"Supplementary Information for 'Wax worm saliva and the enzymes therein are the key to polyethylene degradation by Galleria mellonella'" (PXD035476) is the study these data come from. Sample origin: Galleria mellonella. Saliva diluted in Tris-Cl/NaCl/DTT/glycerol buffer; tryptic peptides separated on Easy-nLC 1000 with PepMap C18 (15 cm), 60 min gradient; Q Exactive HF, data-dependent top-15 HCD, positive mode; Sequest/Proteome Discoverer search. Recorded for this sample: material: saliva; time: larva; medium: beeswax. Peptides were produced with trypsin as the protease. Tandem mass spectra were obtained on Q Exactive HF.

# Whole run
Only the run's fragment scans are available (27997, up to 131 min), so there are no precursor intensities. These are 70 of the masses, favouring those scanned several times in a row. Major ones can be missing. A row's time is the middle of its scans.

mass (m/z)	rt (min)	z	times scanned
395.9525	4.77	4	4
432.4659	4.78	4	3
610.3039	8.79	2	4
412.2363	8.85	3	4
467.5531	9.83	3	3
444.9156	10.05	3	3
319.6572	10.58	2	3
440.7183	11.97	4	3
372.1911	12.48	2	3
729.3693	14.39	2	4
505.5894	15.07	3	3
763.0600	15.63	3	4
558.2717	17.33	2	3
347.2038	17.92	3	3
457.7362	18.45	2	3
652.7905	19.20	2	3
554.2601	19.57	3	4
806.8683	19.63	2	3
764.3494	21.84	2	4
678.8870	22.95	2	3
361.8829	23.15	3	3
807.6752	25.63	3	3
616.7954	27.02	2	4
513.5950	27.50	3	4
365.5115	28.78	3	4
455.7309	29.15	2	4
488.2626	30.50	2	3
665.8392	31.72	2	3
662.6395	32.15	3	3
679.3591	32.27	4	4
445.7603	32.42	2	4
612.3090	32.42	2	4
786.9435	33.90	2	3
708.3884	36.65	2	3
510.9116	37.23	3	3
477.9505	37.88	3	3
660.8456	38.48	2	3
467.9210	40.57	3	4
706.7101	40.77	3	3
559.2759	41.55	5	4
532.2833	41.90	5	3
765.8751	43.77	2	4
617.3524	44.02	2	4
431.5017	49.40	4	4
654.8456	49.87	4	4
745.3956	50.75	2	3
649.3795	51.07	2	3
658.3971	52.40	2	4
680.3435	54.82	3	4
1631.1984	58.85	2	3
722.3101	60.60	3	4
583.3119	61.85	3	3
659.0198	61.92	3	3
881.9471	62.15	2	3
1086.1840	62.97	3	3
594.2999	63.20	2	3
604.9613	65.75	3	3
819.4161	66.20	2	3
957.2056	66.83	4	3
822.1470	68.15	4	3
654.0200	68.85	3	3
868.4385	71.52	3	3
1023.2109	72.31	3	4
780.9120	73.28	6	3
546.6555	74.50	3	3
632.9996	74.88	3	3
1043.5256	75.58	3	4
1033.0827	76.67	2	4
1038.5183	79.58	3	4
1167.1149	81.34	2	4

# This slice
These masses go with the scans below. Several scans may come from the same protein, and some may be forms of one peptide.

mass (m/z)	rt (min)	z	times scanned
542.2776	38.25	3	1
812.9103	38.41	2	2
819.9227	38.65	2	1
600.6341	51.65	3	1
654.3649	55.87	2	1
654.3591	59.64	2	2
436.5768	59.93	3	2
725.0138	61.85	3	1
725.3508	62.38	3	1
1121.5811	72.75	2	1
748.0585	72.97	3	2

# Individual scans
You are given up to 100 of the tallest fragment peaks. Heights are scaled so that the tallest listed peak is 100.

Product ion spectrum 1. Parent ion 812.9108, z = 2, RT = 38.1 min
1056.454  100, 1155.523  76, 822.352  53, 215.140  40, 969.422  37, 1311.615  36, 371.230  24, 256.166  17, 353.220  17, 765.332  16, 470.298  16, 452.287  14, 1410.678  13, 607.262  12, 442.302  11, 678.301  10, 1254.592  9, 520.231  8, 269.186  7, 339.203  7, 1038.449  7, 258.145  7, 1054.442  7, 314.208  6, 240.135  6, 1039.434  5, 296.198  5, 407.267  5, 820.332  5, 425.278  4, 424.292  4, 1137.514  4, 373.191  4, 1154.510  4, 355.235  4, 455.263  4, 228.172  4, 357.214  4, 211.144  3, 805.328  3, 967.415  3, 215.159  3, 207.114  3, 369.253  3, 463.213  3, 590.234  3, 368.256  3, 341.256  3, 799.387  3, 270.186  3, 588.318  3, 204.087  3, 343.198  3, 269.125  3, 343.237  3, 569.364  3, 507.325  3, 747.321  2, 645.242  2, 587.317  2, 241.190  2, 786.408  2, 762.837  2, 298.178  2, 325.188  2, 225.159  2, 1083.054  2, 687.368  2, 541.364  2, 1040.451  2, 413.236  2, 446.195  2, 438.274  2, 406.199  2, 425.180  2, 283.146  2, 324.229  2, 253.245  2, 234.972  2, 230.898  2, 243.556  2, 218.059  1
Candidates:
  TLVGVVSFGSASGC[Carbamidomethyl]QR	near certain, 99%
Fragment assignments:
- y3+, 463.213
- y4+, 520.231
- y5+, 607.262
- y6+, 678.301
- y7+, 765.332
- y8+, 822.352
- y9+, 969.422
- y10+, 1056.454
- y11+, 1155.523
- y12+, 1254.592
- y13+, 1311.615
- y14+, 1410.678
- b2+, 215.140
- b3+, 314.208
- b4+, 371.230
- b5+, 470.298
- b6+, 569.364
- y5-NH3+, 590.234
- y7-H2O+, 747.321
- y8-NH3+, 805.328
- y10-H2O+, 1038.449
- y10-NH3+, 1039.434
- y11-H2O+, 1137.514
- b3-H2O+, 296.198
- b4-H2O+, 353.220
- b5-H2O+, 452.287
- a4+, 343.237
- a5+, 442.302
- internal GC[Carbamidomethyl], 218.059
- internal VGV, 256.166
- internal GVVS, 343.198
- internal VGVV, 355.235
- internal LVGV, 369.253

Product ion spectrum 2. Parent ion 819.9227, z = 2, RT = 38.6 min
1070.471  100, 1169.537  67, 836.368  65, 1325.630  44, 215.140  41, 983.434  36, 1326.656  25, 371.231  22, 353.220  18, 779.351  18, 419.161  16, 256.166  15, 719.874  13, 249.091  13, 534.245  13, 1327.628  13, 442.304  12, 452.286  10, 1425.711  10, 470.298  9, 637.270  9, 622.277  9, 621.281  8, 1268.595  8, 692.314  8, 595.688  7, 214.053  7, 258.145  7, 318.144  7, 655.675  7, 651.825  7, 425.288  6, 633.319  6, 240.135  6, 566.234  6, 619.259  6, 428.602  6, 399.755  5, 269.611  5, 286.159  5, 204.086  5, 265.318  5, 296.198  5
Relative to scan 1, this peptide measures about 14.02 Da heavier. Shared peaks include that scan's b2+, b4+ and b5+. Moved by the same mass: that scan's y4+ to 534.245, y5+ to 621.281, y6+ to 692.314, y7+ to 779.351, y8+ to 836.368.
Candidates:
  TLVGVVSFGSASGC[Carbamidomethyl]QR[Methyl]	very likely, 85%
  other	long shot, 15%
Fragment assignments:
- y4+, 534.245
- y5+, 621.281
- y6+, 692.314
- y7+, 779.351
- y8+, 836.368
- y9+, 983.434
- y10+, 1070.471
- y11+, 1169.537
- y12+, 1268.595
- y13+, 1325.630
- b2+, 215.140
- b4+, 371.231
- b5+, 470.298
- b3-H2O+, 296.198
- b4-H2O+, 353.220
- b5-H2O+, 452.286
- a5+, 442.304
- internal VGV, 256.166

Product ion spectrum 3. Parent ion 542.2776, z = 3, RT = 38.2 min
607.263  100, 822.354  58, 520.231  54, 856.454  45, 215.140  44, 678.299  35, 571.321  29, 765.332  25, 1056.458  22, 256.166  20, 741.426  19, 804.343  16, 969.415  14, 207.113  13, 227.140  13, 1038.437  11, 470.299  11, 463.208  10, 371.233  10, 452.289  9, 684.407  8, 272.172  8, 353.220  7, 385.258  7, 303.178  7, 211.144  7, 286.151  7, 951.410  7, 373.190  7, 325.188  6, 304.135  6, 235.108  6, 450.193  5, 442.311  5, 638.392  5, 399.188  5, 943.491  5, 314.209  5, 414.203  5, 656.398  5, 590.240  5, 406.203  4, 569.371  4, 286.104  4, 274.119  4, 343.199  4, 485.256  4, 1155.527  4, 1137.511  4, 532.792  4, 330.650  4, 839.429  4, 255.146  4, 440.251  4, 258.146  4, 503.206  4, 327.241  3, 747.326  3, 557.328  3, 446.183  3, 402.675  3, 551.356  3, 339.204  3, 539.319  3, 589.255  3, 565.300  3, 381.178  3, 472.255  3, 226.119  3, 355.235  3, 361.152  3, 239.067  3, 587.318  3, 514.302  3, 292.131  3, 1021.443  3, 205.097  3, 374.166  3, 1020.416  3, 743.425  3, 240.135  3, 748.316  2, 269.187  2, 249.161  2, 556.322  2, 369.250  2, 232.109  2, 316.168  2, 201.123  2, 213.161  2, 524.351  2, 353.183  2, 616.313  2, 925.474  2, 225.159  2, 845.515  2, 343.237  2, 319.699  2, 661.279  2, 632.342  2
Same neutral mass as scan 1, in a different charge state and at about the same time. Shared peaks include that scan's y4+, y5+, y6+, y7+, y8+, y9+, y10+ and y11+.
Candidates:
  TLVGVVSFGSASGC[Carbamidomethyl]QR	near certain, 99%
Fragment assignments:
- y2+, 303.178
- y3+, 463.208
- y3++, 232.109
- y4+, 520.231
- y5+, 607.263
- y5++, 304.135
- y6+, 678.299
- y7+, 765.332
- y8+, 822.354
- y9+, 969.415
- y10+, 1056.458
- y11+, 1155.527
- b2+, 215.140
- b3+, 314.209
- b4+, 371.233
- b5+, 470.299
- b6+, 569.371
- b7+, 656.398
- y2-NH3+, 286.151
- y3-NH3+, 446.183
- y4-NH3+, 503.206
- y5-H2O+, 589.255
- y5-NH3+, 590.240
- y6-NH3+, 661.279
- y6-H2O++, 330.650
- y7-H2O+, 747.326
- y7-H2O++, 374.166
- y8-H2O+, 804.343
- y8-H2O++, 402.675
- y9-H2O+, 951.410
- y10-H2O+, 1038.437
- y11-H2O+, 1137.511
- b4-H2O+, 353.220
- b5-H2O+, 452.289
- b6-H2O+, 551.356
- b7-H2O+, 638.392
- a4+, 343.237
- internal FG, 205.097
- internal SF-CO, 207.113
- internal LV, 213.161
- internal SF, 235.108
- internal VGV, 256.166
- internal SFG-H2O, 274.119
- internal SFG, 292.131
- internal GVVS, 343.199
- internal VGVV, 355.235
- internal LVGV, 369.250

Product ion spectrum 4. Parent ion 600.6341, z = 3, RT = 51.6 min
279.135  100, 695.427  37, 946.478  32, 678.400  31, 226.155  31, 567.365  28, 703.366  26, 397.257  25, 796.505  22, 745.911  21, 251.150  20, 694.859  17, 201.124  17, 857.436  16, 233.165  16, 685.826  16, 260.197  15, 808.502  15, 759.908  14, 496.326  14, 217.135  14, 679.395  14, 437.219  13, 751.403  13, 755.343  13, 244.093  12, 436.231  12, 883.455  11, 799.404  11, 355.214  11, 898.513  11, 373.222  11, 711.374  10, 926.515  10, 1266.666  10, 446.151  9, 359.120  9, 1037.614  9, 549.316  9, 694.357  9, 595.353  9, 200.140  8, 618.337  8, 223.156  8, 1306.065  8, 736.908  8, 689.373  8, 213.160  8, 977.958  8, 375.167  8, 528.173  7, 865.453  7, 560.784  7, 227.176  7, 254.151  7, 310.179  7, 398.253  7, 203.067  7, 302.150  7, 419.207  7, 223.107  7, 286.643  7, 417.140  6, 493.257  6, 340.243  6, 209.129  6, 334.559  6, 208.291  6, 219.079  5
Candidates:
  MSDQDWDLIQAVHLK isolated at M+1	near certain, 99%
Fragment assignments:
- y2+, 260.197
- y3+, 397.257
- y4+, 496.326
- y5+, 567.365
- y6+, 695.427
- y7+, 808.502
- b2+, 219.079
- y6-NH3+, 678.400

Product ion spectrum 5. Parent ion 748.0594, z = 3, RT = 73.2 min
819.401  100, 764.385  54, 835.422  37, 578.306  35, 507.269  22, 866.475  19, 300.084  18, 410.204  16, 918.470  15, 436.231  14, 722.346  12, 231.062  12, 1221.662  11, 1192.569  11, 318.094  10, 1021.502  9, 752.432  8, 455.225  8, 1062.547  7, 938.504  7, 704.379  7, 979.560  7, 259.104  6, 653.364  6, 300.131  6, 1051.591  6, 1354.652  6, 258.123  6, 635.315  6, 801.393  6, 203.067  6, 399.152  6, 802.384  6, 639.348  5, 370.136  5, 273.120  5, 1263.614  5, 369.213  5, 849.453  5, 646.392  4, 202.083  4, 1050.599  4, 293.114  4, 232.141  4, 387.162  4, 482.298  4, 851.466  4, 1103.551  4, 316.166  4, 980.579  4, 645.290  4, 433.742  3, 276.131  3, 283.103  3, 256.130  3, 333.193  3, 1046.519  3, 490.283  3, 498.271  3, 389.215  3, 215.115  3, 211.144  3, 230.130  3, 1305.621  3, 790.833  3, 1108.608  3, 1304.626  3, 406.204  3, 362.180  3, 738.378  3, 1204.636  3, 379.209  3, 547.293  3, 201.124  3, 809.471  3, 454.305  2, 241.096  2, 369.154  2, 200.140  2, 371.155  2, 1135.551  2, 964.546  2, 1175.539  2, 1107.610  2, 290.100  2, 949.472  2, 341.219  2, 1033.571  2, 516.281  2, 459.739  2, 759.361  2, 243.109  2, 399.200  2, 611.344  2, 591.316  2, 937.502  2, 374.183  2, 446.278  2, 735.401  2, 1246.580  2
Candidates:
  LPTGLGNVNLAGNWAWAAGFGR	near certain, 99%
Fragment assignments:
- y2+, 232.141
- y3+, 379.209
- y4+, 436.231
- y5+, 507.269
- y6+, 578.306
- y7+, 764.385
- y8+, 835.422
- y9+, 1021.502
- y10+, 1135.551
- y11+, 1192.569
- y12+, 1263.614
- b2+, 211.144
- b4+, 369.213
- b5+, 482.298
- b7+, 653.364
- b8+, 752.432
- b9+, 866.475
- b10+, 979.560
- b11+, 1050.599
- b12+, 1107.610
- b13+, 1221.662
- y2-NH3+, 215.115
- y3-NH3+, 362.180
- y7-NH3++, 374.183
- y11-NH3+, 1175.539
- y12-NH3+, 1246.580
- b8-NH3+, 735.401
- b9-NH3+, 849.453
- b11-NH3+, 1033.571
- b13-NH3+, 1204.636
- a4+, 341.219
- a5+, 454.305
- internal WA-CO, 230.130
- internal AGN, 243.109
- internal PTG, 256.130
- internal WA, 258.123
- b12+ isotope, 1108.608

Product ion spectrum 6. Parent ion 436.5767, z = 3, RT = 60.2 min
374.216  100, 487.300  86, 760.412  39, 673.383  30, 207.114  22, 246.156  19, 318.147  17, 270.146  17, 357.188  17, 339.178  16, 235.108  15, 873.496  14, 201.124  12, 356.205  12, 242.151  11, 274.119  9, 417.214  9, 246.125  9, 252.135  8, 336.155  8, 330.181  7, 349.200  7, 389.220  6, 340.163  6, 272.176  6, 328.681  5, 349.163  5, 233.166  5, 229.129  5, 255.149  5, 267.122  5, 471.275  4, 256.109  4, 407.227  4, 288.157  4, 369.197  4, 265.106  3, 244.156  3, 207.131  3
Candidates:
  VTSFLSWIQAR	very likely, 85%
  VTSFISWIQAR	long shot, 15%
Fragment assignments for the first candidate:
- y2+, 246.156
- y3+, 374.216
- y4+, 487.300
- y4++, 244.156
- y5+, 673.383
- y6+, 760.412
- y7+, 873.496
- b2+, 201.124
- b3+, 288.157
- y2-NH3+, 229.129
- y3-H2O+, 356.205
- y3-NH3+, 357.188
- y5-NH3++, 328.681
- b3-H2O+, 270.146
- b4-H2O+, 417.214
- internal SF-CO, 207.114
- internal SF, 235.108
- internal IQ, 242.151
- internal SW-CO, 246.125
- internal SW-H2O, 256.109
- internal SW, 274.119
- internal TSF-H2O, 318.147
- internal TSF, 336.155

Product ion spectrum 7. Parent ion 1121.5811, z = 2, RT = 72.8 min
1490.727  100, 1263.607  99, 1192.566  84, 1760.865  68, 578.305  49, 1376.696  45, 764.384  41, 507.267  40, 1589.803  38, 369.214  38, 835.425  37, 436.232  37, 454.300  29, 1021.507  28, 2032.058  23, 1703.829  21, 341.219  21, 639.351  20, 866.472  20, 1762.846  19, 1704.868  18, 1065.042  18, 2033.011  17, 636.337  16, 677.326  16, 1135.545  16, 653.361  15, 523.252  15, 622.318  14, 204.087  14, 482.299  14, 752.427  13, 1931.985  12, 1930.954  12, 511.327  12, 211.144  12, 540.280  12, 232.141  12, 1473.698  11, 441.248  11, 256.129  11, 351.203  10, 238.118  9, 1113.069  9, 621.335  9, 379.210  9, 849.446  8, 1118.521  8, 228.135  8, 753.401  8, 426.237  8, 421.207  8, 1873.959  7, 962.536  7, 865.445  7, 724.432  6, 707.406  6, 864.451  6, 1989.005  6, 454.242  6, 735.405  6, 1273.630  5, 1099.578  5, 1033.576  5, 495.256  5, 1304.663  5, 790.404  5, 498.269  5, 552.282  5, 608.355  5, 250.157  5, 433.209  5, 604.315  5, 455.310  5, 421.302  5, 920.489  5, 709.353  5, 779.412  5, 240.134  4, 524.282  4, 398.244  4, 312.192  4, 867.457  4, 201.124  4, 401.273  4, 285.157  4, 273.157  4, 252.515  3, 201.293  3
Same neutral mass as scan 5, in a different charge state and at about the same time. The peaks in common include scan 5's y5+, y6+, y7+, y8+, y9+, y10+, y11+ and y12+.
Candidates:
  LPTGLGNVNLAGNWAWAAGFGR	near certain, 99%
Fragment assignments:
- y2+, 232.141
- y3+, 379.210
- y4+, 436.232
- y5+, 507.267
- y6+, 578.305
- y7+, 764.384
- y8+, 835.425
- y9+, 1021.507
- y10+, 1135.545
- y11+, 1192.566
- y12+, 1263.607
- y13+, 1376.696
- y14+, 1490.727
- y15+, 1589.803
- y16+, 1703.829
- y17+, 1760.865
- y18+, 1873.959
- y19+, 1930.954
- y21++, 1065.042
- b2+, 211.144
- b3+, 312.192
- b4+, 369.214
- b5+, 482.299
- b7+, 653.361
- b8+, 752.427
- b9+, 866.472
- y10-NH3+, 1118.521
- y14-NH3+, 1473.698
- b4-H2O+, 351.203
- b7-NH3+, 636.337
- b8-NH3+, 735.405
- b9-NH3+, 849.446
- b10-NH3+, 962.536
- b11-NH3+, 1033.576
- a4+, 341.219
- a5+, 454.300
- a8+, 724.432
- precursor-NH3++, 1113.069
- internal NL, 228.135
- internal PTG-H2O, 238.118
- internal PTG, 256.129
- internal LGN, 285.157
- internal VNLA, 398.244
- internal PTGLG, 426.237
- internal NVNL, 441.248
- internal PTGLGN, 540.280

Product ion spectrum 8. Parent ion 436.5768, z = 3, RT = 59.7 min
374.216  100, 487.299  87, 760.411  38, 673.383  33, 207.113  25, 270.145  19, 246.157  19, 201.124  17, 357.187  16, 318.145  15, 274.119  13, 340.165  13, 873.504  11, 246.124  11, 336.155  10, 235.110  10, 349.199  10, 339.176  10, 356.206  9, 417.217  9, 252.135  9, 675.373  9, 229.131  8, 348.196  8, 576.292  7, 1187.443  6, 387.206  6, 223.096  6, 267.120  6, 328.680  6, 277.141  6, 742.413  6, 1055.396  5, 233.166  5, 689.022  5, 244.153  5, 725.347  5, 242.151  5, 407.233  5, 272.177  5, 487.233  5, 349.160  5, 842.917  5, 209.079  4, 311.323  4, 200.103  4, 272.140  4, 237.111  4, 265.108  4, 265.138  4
Same precursor as scan 6. Shared peaks include that scan's b2+, y2+, y3+, y4+, y4++, y5+, y6+ and y7+.
Candidates:
  VTSFLSWIQAR	very likely, 85%
  VTSFISWIQAR	long shot, 15%
Fragment assignments for the first candidate:
- y2+, 246.157
- y3+, 374.216
- y4+, 487.299
- y4++, 244.153
- y5+, 673.383
- y6+, 760.411
- y7+, 873.504
- b2+, 201.124
- y2-NH3+, 229.131
- y3-H2O+, 356.206
- y3-NH3+, 357.187
- y5-NH3++, 328.680
- b3-H2O+, 270.145
- b4-H2O+, 417.217
- internal QA, 200.103
- internal SF-CO, 207.113
- internal SF, 235.110
- internal IQ, 242.151
- internal SW-CO, 246.124
- internal SW, 274.119
- internal TSF-H2O, 318.145
- internal TSF, 336.155
- internal SFL, 348.196
- internal LSW, 387.206

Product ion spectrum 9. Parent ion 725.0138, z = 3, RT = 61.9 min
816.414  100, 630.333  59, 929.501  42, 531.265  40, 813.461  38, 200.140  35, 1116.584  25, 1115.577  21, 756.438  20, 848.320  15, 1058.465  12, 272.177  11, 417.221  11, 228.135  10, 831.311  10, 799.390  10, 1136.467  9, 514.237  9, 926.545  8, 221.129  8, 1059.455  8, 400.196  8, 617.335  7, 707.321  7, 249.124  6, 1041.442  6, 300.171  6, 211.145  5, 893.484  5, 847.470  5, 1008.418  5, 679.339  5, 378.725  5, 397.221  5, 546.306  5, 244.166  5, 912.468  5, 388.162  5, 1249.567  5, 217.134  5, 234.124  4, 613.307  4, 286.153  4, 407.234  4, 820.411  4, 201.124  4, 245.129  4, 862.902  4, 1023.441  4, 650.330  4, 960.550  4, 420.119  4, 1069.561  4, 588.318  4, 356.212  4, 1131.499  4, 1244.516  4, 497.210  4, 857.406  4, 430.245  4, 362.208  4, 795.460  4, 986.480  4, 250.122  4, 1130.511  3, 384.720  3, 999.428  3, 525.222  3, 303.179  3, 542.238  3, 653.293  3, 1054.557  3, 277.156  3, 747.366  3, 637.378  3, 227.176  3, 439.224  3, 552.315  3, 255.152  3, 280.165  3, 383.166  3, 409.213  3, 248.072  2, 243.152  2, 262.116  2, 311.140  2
Candidates:
  NIC[Carbamidomethyl]SGDSGGPLWLWVNNQR	near certain, 99%
Fragment assignments:
- y2+, 303.179
- y3+, 417.221
- y4+, 531.265
- y5+, 630.333
- y6+, 816.414
- y7+, 929.501
- y8+, 1115.577
- b2+, 228.135
- b3+, 388.162
- b9+, 848.320
- b11+, 1058.465
- y2-NH3+, 286.153
- y3-NH3+, 400.196
- y4-NH3+, 514.237
- y5-NH3+, 613.307
- y6-NH3+, 799.390
- y7-NH3+, 912.468
- b11-NH3+, 1041.442
- a2+, 200.140
- internal PL, 211.145
- internal C[Carbamidomethyl]S, 248.072
- internal LW-CO, 272.177
- internal LW, 300.171
- internal PLW, 397.221
- internal C[Carbamidomethyl]SGD, 420.119
- internal PLWLWV, 795.460
- y8+ isotope, 1116.584

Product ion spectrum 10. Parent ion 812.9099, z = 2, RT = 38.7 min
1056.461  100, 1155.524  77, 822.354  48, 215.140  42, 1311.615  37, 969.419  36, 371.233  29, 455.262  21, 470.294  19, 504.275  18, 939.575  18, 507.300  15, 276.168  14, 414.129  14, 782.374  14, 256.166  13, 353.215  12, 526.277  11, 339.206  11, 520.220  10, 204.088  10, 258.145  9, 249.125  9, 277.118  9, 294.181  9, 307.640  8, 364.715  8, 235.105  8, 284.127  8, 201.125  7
The same precursor as scan 1. The peaks in common include scan 1's b4+, b5+, y4+, y8+, y9+, y10+, y11+ and y13+.
Candidates:
  TLVGVVSFGSASGC[Carbamidomethyl]QR	near certain, 99%
Fragment assignments:
- y4+, 520.220
- y8+, 822.354
- y9+, 969.419
- y10+, 1056.461
- y11+, 1155.524
- y13+, 1311.615
- b2+, 215.140
- b4+, 371.233
- b5+, 470.294
- b4-H2O+, 353.215
- internal VGV, 256.166

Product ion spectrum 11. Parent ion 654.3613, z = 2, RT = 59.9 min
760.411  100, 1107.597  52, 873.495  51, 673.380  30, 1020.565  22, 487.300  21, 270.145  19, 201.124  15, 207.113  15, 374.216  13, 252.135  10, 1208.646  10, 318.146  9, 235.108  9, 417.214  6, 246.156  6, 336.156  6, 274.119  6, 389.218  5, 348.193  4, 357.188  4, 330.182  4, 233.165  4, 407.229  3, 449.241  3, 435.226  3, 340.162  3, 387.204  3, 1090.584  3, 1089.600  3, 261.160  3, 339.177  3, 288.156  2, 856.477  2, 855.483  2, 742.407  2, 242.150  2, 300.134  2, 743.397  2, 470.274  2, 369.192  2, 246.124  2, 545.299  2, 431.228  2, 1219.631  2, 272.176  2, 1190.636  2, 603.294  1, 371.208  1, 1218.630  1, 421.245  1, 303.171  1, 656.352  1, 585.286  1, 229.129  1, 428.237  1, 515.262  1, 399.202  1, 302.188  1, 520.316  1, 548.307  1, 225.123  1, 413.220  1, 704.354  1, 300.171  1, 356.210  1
Same neutral mass as scan 6, at another charge and at about the same time. Recurring here: that scan's b2+, b3+, y2+, y3+, y4+, y5+, y6+ and y7+.
Candidates:
  VTSFLSWIQAR	very likely, 85%
  VTSFISWIQAR	long shot, 15%
Fragment assignments for the first candidate:
- y2+, 246.156
- y3+, 374.216
- y4+, 487.300
- y5+, 673.380
- y6+, 760.411
- y7+, 873.495
- y8+, 1020.565
- y9+, 1107.597
- y10+, 1208.646
- b2+, 201.124
- b3+, 288.156
- b4+, 435.226
- b5+, 548.307
- y2-NH3+, 229.129
- y3-NH3+, 357.188
- y4-NH3+, 470.274
- y5-NH3+, 656.352
- y6-H2O+, 742.407
- y7-H2O+, 855.483
- y7-NH3+, 856.477
- y9-H2O++, 545.299
- y10-H2O+, 1190.636
- b3-H2O+, 270.145
- b4-H2O+, 417.214
- a4+, 407.229
- a5+, 520.316
- internal SF-CO, 207.113
- internal FL-CO, 233.165
- internal SF, 235.108
- internal IQ, 242.150
- internal SW-CO, 246.124
- internal FL, 261.160
- internal WI-CO, 272.176
- internal SW, 274.119
- internal WI, 300.171
- internal TSF-H2O, 318.146
- internal SFL-H2O, 330.182
- internal TSF, 336.156
- internal SFL, 348.193
- internal LSW-H2O, 369.192
- internal LSW, 387.204
- internal TSFL, 449.241
- internal SWIQ, 515.262

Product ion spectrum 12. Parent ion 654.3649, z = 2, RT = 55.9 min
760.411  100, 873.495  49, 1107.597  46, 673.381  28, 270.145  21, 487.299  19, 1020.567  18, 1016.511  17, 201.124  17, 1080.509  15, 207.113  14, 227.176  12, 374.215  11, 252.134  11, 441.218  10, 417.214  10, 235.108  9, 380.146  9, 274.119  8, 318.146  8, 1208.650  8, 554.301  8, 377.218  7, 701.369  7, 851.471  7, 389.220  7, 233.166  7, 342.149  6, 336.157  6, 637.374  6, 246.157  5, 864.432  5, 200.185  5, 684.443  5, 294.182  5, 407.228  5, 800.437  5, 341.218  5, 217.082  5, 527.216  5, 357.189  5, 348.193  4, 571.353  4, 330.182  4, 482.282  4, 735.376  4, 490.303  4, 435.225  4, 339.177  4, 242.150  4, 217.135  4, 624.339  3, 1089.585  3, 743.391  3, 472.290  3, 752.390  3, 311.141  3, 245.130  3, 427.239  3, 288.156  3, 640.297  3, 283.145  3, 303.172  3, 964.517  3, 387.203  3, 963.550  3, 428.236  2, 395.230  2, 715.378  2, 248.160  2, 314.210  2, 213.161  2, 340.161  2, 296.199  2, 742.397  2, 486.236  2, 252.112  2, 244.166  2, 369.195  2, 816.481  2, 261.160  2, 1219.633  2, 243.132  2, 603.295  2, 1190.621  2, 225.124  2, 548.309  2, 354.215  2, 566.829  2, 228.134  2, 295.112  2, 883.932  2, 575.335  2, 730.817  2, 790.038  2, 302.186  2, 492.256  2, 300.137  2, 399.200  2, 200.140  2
The same neutral mass as scan 8, at another charge, but 4 min earlier. Shared peaks include scan 8's b2+, y2+, y3+, y4+, y5+, y6+ and y7+.
Candidates:
  VTSFLSWIQAR	likely, 75%
  VTSFISWIQAR	long shot, 15%
Fragment assignments for the first candidate:
- y2+, 246.157
- y3+, 374.215
- y4+, 487.299
- y5+, 673.381
- y6+, 760.411
- y7+, 873.495
- y8+, 1020.567
- y9+, 1107.597
- y9++, 554.301
- y10+, 1208.650
- b2+, 201.124
- b3+, 288.156
- b4+, 435.225
- b5+, 548.309
- y3-NH3+, 357.189
- y6-H2O+, 742.397
- y6-NH3+, 743.391
- y9-H2O+, 1089.585
- b3-H2O+, 270.145
- b4-H2O+, 417.214
- a4+, 407.228
- internal SF-CO, 207.113
- internal FL-CO, 233.166
- internal SF, 235.108
- internal IQ, 242.150
- internal FL, 261.160
- internal SW, 274.119
- internal TSF-H2O, 318.146
- internal SFL-H2O, 330.182
- internal TSF, 336.157
- internal SFL, 348.193
- internal LSW-H2O, 369.195
- internal LSW, 387.203
Further peaks fit a co-eluting peptide: LISEYFIM[Oxidation]FK, 2+, precursor 653.84. Ions: b2+ 227.176, y2+ 294.182, b3+ 314.210, y3+ 441.218, y5+ 701.369, y6+ 864.432, y8+ 1080.509

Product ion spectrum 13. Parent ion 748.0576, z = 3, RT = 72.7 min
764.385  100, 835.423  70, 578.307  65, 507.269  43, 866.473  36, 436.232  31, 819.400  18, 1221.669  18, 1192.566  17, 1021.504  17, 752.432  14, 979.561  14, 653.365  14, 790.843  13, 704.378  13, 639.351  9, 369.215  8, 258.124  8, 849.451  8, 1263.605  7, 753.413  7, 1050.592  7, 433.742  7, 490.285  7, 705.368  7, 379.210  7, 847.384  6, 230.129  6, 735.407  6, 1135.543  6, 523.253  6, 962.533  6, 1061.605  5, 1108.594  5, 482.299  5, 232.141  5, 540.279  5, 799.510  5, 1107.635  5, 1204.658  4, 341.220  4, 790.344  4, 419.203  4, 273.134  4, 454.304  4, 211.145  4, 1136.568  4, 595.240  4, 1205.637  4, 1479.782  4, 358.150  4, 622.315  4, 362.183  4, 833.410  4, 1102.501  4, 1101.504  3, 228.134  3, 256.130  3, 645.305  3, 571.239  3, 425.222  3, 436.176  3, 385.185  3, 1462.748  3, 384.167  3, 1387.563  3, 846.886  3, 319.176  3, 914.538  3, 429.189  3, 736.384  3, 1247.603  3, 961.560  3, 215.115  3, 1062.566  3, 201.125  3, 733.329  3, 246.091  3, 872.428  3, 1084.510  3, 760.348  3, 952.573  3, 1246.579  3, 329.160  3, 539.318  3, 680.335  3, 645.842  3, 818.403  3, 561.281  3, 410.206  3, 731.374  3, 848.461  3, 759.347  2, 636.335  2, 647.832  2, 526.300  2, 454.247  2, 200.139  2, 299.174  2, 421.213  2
Same neutral mass as scan 7, at another charge and at about the same time. The peaks in common include that scan's y5+, y6+, y7+, y8+, y9+, y10+, y11+ and y12+.
Candidates:
  LPTGLGNVNLAGNWAWAAGFGR	near certain, 98%
Fragment assignments:
- y2+, 232.141
- y3+, 379.210
- y4+, 436.232
- y5+, 507.269
- y6+, 578.307
- y7+, 764.385
- y8+, 835.423
- y9+, 1021.504
- y10+, 1135.543
- y11+, 1192.566
- y12+, 1263.605
- b2+, 211.145
- b4+, 369.215
- b5+, 482.299
- b6+, 539.318
- b7+, 653.365
- b8+, 752.432
- b9+, 866.473
- b10+, 979.561
- b11+, 1050.592
- b13+, 1221.669
- y2-NH3+, 215.115
- y3-NH3+, 362.183
- y4-NH3+, 419.203
- y6-NH3+, 561.281
- y8-NH3+, 818.403
- y12-NH3+, 1246.579
- y13-NH3++, 680.335
- y17-NH3++, 872.428
- b7-NH3+, 636.335
- b8-NH3+, 735.407
- b9-H2O+, 848.461
- b9-NH3+, 849.451
- b10-NH3+, 962.533
- a4+, 341.220
- a5+, 454.304
- internal NL-CO, 200.139
- internal NL, 228.134
- internal WA-CO, 230.129
- internal PTG, 256.130
- internal WA, 258.124
- internal NLA, 299.174
- internal AWA, 329.160
- internal GNW, 358.150
- internal GNVN, 385.185
- internal AGNW, 429.189
- internal PTGLGN, 540.279

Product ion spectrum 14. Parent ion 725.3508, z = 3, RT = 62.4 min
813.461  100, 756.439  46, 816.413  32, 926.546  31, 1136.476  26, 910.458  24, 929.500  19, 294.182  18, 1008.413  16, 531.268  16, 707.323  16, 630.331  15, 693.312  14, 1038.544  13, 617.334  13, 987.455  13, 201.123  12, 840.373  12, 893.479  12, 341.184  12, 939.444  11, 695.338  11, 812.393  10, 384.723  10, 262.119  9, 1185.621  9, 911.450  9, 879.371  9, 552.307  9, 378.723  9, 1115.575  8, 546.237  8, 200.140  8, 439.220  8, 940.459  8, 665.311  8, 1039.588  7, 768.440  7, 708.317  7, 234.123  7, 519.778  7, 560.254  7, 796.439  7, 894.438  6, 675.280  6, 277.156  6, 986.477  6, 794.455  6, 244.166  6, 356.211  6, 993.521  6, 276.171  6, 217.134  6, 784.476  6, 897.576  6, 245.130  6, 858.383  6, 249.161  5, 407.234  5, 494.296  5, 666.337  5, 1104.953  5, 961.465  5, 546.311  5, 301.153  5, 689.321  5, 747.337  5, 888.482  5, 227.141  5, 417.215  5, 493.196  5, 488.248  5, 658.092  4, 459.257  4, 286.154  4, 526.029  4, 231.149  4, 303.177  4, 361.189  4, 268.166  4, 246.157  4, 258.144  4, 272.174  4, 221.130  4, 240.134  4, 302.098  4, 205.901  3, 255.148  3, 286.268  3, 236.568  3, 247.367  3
Candidates:
  NIC[Carbamidomethyl]SGDSGGPLWLWVNNQR isolated at M+1	very likely, 90%
Fragment assignments:
- y2+, 303.177
- y3+, 417.215
- y4+, 531.268
- y5+, 630.331
- y6+, 816.413
- y7+, 929.500
- y8+, 1115.575
- y2-NH3+, 286.154
- y14-H2O++, 812.393
- a2+, 200.140

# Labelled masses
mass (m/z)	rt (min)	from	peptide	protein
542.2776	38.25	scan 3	TLVGVVSFGSASGC[Carbamidomethyl]QR	Collagenase-like (A0ABM3N6K4)
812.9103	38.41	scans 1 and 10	TLVGVVSFGSASGC[Carbamidomethyl]QR	Collagenase-like (A0ABM3N6K4)
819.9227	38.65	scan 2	TLVGVVSFGSASGC[Carbamidomethyl]QR[Methyl]	Collagenase-like (A0ABM3N6K4)
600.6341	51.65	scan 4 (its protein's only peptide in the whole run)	MSDQDWDLIQAVHLK isolated at M+1	Peroxisomal multifunctional enzyme type 2 (A0A6J1X8D2) (rests on one peptide)
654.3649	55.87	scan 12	VTSFLSWIQAR (I or L uncertain)	Collagenase-like (A0ABM3N6K4)
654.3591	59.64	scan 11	VTSFLSWIQAR	Collagenase-like (A0ABM3N6K4)
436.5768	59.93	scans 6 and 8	VTSFLSWIQAR	Collagenase-like (A0ABM3N6K4)
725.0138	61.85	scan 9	NIC[Carbamidomethyl]SGDSGGPLWLWVNNQR	Collagenase-like (A0ABM3N6K4)
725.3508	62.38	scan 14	NIC[Carbamidomethyl]SGDSGGPLWLWVNNQR isolated at M+1	Collagenase-like (A0ABM3N6K4)
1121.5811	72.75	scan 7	LPTGLGNVNLAGNWAWAAGFGR	Collagenase-like (A0ABM3N6K4)
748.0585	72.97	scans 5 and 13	LPTGLGNVNLAGNWAWAAGFGR	Collagenase-like (A0ABM3N6K4)

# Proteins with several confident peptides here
- Scans 1, 2, 3, 5, 6, 7, 8, 9, 10, 11, 12, 13 and 14: 4 peptides of Collagenase-like (LOC113519300, A0ABM3N6K4). These scans cover residues 160-181, 230-264 and 273-283 of its 284 residues.